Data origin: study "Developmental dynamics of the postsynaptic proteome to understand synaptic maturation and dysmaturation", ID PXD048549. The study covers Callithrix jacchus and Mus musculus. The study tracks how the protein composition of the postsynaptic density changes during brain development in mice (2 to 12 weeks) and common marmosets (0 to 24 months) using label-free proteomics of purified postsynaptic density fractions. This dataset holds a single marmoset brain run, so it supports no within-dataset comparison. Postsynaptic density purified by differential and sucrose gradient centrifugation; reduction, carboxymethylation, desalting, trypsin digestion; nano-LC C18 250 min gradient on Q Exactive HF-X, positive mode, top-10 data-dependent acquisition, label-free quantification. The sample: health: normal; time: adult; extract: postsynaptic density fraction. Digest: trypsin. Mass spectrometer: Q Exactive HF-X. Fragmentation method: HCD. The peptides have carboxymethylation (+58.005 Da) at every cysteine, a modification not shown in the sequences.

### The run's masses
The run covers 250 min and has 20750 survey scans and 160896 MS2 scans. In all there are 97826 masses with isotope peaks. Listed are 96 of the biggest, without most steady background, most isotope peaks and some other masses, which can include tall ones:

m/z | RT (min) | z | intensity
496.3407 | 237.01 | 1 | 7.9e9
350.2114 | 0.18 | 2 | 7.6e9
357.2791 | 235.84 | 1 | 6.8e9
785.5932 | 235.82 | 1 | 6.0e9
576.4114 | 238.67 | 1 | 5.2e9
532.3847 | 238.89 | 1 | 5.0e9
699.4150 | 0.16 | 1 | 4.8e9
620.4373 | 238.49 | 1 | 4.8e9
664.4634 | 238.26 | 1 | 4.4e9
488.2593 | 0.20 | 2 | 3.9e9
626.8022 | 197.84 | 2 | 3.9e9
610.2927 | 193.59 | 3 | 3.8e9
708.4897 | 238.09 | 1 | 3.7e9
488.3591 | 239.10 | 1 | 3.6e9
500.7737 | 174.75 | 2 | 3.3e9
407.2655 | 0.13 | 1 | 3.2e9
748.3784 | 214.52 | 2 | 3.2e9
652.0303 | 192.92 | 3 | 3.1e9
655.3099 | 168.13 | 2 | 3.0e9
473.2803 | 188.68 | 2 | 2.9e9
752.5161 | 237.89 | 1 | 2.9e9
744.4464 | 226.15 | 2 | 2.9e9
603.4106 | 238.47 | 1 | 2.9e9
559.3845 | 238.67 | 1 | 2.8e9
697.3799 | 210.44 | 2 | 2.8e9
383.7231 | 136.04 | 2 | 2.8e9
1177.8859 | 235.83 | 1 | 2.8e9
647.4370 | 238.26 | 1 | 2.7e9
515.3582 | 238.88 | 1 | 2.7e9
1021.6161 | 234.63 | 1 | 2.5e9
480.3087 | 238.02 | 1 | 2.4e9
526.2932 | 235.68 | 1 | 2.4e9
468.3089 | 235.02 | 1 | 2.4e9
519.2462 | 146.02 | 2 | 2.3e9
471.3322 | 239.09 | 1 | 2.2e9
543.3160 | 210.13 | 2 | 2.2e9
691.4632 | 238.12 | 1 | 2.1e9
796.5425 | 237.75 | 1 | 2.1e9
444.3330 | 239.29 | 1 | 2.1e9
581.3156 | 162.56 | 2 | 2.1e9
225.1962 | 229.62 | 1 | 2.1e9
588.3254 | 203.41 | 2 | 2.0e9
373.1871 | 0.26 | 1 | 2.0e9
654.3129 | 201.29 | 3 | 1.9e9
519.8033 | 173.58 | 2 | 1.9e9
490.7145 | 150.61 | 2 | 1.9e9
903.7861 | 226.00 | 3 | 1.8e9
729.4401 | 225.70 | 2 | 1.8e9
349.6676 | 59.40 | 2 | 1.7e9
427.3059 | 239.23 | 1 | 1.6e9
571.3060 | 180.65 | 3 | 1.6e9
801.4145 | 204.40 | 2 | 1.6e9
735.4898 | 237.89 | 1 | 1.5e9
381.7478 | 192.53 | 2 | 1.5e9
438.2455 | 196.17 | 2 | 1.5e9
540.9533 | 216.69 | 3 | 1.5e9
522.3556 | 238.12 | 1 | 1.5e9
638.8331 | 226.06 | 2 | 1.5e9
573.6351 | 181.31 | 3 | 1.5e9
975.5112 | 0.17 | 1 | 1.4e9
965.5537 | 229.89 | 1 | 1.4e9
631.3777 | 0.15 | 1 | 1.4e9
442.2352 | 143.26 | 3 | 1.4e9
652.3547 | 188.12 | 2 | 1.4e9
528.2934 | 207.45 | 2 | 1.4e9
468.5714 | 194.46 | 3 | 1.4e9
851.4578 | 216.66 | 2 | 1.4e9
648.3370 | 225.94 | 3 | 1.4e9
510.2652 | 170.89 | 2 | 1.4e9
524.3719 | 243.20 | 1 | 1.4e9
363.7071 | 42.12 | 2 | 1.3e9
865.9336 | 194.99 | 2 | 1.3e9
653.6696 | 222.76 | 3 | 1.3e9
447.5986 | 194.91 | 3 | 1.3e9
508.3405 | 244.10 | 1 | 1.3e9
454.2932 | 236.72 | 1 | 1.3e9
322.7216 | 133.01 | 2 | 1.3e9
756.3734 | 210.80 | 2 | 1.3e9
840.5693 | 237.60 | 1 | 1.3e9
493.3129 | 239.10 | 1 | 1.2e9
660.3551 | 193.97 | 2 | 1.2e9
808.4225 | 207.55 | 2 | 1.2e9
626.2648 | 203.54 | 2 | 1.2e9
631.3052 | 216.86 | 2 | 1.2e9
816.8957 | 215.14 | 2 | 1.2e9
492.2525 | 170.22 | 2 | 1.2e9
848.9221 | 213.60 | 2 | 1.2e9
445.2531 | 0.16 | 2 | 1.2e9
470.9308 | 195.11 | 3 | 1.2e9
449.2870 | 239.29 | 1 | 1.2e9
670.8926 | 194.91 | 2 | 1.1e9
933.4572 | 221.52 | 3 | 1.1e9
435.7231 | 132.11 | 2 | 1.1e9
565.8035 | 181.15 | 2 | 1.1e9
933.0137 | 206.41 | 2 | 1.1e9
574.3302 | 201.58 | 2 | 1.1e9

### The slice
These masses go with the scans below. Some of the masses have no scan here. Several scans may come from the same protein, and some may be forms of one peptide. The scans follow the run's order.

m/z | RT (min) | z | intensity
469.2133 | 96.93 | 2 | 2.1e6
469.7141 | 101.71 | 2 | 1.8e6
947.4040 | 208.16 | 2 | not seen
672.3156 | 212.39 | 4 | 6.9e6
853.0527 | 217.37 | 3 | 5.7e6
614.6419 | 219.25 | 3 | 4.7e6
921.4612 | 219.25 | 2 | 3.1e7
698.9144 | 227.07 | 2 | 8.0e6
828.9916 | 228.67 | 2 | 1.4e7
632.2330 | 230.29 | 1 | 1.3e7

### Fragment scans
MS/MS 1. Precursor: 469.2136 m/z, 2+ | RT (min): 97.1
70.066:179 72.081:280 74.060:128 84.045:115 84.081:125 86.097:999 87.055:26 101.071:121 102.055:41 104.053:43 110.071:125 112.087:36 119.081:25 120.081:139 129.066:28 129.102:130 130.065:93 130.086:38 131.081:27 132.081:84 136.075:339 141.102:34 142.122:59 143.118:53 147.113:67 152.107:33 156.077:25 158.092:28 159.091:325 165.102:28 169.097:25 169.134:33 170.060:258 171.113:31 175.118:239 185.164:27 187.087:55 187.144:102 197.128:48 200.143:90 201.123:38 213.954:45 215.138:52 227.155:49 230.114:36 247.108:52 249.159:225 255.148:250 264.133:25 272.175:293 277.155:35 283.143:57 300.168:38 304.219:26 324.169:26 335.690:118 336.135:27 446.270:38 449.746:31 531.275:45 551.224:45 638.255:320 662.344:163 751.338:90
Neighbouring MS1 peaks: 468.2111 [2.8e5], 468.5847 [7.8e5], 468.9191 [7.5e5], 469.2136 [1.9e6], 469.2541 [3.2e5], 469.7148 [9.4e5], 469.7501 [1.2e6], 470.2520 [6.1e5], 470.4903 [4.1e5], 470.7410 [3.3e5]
Putative IDs:
#1 WLSNTCR - moderate, 75%
From: Unconventional myosin-Va (MYO5A, F6ZG17) (or a close relative), if the peptide is right
Assigned peaks:
175.118,y1 +R
336.135,y2 +C
551.224,y4 +NT
638.255,y5 +S
751.338,y6 +L
300.168,b2 +WL
158.092,y1-NH3
272.175,a2
74.060,Imm-T
86.097,Imm-L/I
87.055,Imm-N
112.087,Imm-R-NH3
159.091,Imm-W

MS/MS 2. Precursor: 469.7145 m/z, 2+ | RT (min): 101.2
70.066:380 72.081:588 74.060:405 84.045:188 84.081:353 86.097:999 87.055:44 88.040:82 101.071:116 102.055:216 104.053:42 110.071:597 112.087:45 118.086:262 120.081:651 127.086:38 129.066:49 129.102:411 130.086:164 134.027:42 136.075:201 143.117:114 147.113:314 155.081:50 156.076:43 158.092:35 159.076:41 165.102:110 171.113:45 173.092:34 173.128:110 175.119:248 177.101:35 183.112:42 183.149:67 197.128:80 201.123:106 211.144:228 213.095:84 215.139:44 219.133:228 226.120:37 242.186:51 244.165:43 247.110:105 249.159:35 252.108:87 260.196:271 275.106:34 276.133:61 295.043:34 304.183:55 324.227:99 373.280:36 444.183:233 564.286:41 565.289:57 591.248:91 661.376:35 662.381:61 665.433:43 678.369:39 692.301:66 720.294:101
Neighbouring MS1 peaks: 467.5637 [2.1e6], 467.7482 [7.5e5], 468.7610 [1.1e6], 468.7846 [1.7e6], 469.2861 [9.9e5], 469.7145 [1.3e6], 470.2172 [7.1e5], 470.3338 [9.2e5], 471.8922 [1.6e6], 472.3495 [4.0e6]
Putative IDs:
#1 RGDDFETV - weak, 50%
From: Unconventional myosin-Va (MYO5A, F6ZG17), if the peptide is right
Assigned peaks:
118.086,y1 +V
219.133,y2 +T
444.183,b4
591.248,b5 +F
720.294,b6 +E
201.123,y2-H2O
692.301,a6
72.081,Imm-V
74.060,Imm-T
84.045,Imm-E-H2O
88.040,Imm-D
102.055,Imm-E
112.087,Imm-R-NH3
120.081,Imm-F

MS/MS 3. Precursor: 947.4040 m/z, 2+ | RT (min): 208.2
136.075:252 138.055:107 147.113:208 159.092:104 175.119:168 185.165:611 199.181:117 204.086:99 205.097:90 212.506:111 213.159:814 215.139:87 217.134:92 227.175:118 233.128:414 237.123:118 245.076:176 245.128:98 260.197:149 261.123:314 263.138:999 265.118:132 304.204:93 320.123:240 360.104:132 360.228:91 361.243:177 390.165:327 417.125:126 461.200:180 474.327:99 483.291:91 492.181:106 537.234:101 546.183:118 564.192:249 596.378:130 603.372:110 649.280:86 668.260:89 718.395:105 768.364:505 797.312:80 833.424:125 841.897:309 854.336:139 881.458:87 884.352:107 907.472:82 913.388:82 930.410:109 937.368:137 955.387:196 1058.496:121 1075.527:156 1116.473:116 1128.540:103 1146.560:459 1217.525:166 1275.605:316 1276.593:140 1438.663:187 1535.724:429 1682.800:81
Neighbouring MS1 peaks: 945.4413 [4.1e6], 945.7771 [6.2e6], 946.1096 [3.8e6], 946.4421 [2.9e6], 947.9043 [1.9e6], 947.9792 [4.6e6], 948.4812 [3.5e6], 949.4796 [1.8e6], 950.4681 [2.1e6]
Putative IDs:
#1 (pyro)-QNEHCLTNFDLAEYR - weak, 60%
From: Unconventional myosin-Va (MYO5A, F6ZG17), if the peptide is right
Assigned peaks:
175.119,y1 +R
1128.540,y9
492.181,b4
136.075,Imm-Y
Looks chimeric with: VIFPYEAQNDDELTIK, charge 2, m/z 947.98; its peaks: y1 147.113, b2 213.159, y2 260.197, b3 360.228, y3 361.243, y4 474.327, y5 603.372, y6 718.395, y7 833.424, y9 1075.527, y10 1146.560, y11 1275.605, y12 1438.663, y13 1535.724, y14 1682.800

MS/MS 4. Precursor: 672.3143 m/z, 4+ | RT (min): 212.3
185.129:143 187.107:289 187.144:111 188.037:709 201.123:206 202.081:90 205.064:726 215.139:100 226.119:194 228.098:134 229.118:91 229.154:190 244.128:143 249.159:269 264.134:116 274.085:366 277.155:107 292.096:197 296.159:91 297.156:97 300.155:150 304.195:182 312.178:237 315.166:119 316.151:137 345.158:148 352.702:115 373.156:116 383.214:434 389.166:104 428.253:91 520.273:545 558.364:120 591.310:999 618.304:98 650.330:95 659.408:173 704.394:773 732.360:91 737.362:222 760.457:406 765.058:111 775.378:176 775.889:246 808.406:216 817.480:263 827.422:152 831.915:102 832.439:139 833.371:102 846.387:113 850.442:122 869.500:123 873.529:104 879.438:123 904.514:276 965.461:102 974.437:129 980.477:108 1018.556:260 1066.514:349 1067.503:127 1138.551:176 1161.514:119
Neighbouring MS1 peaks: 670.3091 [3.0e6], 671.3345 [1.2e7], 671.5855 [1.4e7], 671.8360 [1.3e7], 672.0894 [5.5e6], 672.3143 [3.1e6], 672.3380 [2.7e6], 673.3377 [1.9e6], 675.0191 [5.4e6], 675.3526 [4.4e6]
Putative IDs:
#1 KKTDDDAEAICSMCNALTTAQIVK picked at isotope +1 - very weak, 30%
#2 KKTDDDAEAICSMCN(deam)ALTTAQIVK - very weak, 30%
Either deamidation, or the instrument picked a heavier isotope.
From: Unconventional myosin-Va (MYO5A, F6ZG17), if the peptide is right
Assigned peaks for the first candidate:
558.364,y5
659.408,y6 +T
760.457,y7 +T
873.529,y8 +L
974.437,b9
229.154,y2-NH3

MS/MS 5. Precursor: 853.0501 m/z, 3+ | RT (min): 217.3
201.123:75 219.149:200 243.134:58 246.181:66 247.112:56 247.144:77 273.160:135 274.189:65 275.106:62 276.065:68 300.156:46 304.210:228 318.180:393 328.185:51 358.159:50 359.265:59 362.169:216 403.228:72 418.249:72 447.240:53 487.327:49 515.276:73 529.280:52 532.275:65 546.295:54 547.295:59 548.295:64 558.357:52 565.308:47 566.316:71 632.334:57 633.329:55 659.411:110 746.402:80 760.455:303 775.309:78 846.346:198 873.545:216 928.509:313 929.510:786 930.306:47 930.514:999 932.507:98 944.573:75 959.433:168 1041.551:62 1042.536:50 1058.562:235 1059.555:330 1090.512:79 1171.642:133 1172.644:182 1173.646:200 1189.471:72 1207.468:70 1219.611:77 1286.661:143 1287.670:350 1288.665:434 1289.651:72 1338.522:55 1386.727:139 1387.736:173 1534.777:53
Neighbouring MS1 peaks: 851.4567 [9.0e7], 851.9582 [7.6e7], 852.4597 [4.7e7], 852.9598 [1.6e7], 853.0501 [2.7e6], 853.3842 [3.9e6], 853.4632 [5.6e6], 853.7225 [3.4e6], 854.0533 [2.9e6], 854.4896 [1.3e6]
Putative IDs:
#1 KTDDDAEAICSMCNALTTAQIVK - very strong, 99%
From: Unconventional myosin-Va (MYO5A, F6ZG17)
Assigned peaks:
246.181,y2 +VK
359.265,y3 +I
487.327,y4 +Q
558.357,y5 +A
659.411,y6 +T
760.455,y7 +T
873.545,y8 +L
944.573,y9 +A
1219.611,y11 +CN
775.309,b7
846.346,b8 +A
959.433,b9 +I
1207.468,b11 +CS
1338.522,b12 +M
1189.471,b11-H2O
Looks chimeric with: AVFVDLEPTVIDEVR, charge 2, m/z 851.46; its peaks: y2 274.189, b3 318.180, y3 403.228, b5 532.275, y8 928.509

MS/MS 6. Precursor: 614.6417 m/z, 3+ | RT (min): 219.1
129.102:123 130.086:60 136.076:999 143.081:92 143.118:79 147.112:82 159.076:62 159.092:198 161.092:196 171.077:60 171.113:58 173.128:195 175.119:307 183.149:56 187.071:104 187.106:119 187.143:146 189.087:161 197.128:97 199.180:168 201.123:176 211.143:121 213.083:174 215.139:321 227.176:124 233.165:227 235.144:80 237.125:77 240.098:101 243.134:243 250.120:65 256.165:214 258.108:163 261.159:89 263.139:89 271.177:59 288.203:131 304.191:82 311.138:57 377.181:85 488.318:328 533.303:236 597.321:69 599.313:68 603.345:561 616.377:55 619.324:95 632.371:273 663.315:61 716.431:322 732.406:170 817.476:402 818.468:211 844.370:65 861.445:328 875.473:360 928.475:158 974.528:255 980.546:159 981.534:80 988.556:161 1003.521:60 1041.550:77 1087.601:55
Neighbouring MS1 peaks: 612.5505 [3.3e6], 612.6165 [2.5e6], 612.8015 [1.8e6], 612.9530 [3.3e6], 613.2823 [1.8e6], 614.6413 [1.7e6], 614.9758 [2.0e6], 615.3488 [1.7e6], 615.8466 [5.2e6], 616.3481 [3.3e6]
Putative IDs:
#1 TSSIADEGTYTLDSILR - very strong, 99%
From: Unconventional myosin-Va (MYO5A, F6ZG17)
Assigned peaks:
175.119,y1 +R
288.203,y2 +L
488.318,y4 +SI
603.345,y5 +D
716.431,y6 +L
817.476,y7 +T
980.546,y8 +Y
189.087,b2 +TS
271.177,y2-NH3
171.077,b2-H2O
258.108,b3-H2O
844.370,b9-H2O
161.092,a2
136.076,Imm-Y

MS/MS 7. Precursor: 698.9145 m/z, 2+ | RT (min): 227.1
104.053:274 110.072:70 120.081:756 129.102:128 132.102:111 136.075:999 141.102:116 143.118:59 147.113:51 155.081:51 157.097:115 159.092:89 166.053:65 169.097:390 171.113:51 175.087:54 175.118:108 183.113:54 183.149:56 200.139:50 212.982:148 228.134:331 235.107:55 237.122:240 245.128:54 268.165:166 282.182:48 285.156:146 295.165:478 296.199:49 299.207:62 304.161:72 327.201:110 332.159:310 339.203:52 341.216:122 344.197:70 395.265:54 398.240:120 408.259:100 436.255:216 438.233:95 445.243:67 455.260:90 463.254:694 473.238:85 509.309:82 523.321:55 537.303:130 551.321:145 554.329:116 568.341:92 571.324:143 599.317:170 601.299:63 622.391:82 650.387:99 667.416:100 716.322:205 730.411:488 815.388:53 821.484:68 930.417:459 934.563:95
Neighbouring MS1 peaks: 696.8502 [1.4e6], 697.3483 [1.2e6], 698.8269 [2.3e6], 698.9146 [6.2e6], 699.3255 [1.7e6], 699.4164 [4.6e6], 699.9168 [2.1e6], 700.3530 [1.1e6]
Putative IDs:
#1 GVAVNLIPGLPAYI - very strong, 99%
From: Unconventional myosin-Va (MYO5A, F6ZG17)
Assigned peaks:
132.102,y1 +I
295.165,y2 +Y
463.254,y4 +PA
730.411,y7 +PGL
157.097,b2 +GV
228.134,b3 +A
327.201,b4 +V
554.329,b6 +NL
667.416,b7 +I
821.484,b9 +PG
934.563,b10 +L
445.243,y4-H2O
537.303,b6-NH3
650.387,b7-NH3
129.102,a2
200.139,a3
299.207,a4
268.165,internal IPG
282.182,internal LPA
285.156,internal AVN
332.159,internal PAY
339.203,internal GLPA
341.216,internal NLI
398.240,internal AVNL
436.255,internal PGLPA
599.317,internal PGLPAY
136.075,Imm-Y

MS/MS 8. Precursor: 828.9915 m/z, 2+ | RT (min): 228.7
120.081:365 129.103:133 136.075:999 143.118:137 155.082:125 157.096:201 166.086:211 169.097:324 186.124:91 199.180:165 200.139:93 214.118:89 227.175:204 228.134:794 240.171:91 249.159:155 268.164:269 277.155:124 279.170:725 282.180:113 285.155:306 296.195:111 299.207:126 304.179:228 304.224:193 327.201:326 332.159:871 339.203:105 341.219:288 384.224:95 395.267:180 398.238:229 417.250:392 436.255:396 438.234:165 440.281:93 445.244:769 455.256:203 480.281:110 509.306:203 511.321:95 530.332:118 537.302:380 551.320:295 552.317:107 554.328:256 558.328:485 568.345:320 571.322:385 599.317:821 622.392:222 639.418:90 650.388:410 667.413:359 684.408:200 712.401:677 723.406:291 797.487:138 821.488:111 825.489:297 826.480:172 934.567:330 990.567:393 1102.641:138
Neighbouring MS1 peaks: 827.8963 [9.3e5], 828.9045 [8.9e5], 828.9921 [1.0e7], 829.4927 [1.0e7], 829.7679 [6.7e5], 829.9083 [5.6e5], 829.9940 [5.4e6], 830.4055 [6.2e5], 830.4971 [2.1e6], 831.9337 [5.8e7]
Relative to scan 7, this peptide measures about 260.15 Da heavier. The peaks in common include scan 7's b2, b3, b4, b6, b7, b9 and b10. Moved by the same mass: scan 7's y4 to 723.406 (y6 here), y7 to 990.567 (y9 here).
Putative IDs:
#1 GVAVNLIPGLPAYILF - very strong, 98%
From: Unconventional myosin-Va (MYO5A, F6ZG17)
Assigned peaks:
166.086,y1 +F
279.170,y2 +L
723.406,y6
990.567,y9 +PGL
157.096,b2 +GV
228.134,b3 +A
327.201,b4 +V
554.328,b6 +NL
667.413,b7 +I
821.488,b9 +PG
934.567,b10 +L
537.302,b6-NH3
650.388,b7-NH3
129.103,a2
200.139,a3
299.207,a4
639.418,a7
268.164,internal IPG
282.180,internal LPA
285.155,internal AVN
332.159,internal PAY
339.203,internal GLPA
341.219,internal NLI
384.224,internal VAVN
398.238,internal AVNL
436.255,internal PGLPA
445.244,internal LPAY
558.328,internal PAYIL
599.317,internal PGLPAY
120.081,Imm-F
136.075,Imm-Y

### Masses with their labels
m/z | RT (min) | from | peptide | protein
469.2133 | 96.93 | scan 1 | WLSNTCR (uncertain) | MYO5A (or a close relative), if the peptide is right
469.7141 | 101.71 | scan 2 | RGDDFETV (only a guess) | MYO5A, if the peptide is right
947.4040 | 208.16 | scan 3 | (pyro)-QNEHCLTNFDLAEYR (uncertain) | MYO5A, if the peptide is right
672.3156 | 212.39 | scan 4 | KKTDDDAEAICSMCNALTTAQIVK picked at isotope +1 (only a guess) | MYO5A, if the peptide is right
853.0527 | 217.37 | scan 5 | KTDDDAEAICSMCNALTTAQIVK | MYO5A
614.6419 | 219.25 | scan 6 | TSSIADEGTYTLDSILR | MYO5A
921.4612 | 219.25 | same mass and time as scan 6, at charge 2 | TSSIADEGTYTLDSILR | MYO5A
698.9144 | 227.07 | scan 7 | GVAVNLIPGLPAYI | MYO5A
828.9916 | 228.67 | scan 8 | GVAVNLIPGLPAYILF | MYO5A
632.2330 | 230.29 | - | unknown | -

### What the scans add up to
- Scans 5, 6, 7 and 8: 4 peptides of Unconventional myosin-Va (MYO5A, F6ZG17). These scans cover residues 1499-1514, 1650-1666 and 1759-1781 of its 1855 residues. Scans 1, 2, 3 and 4 may belong here too.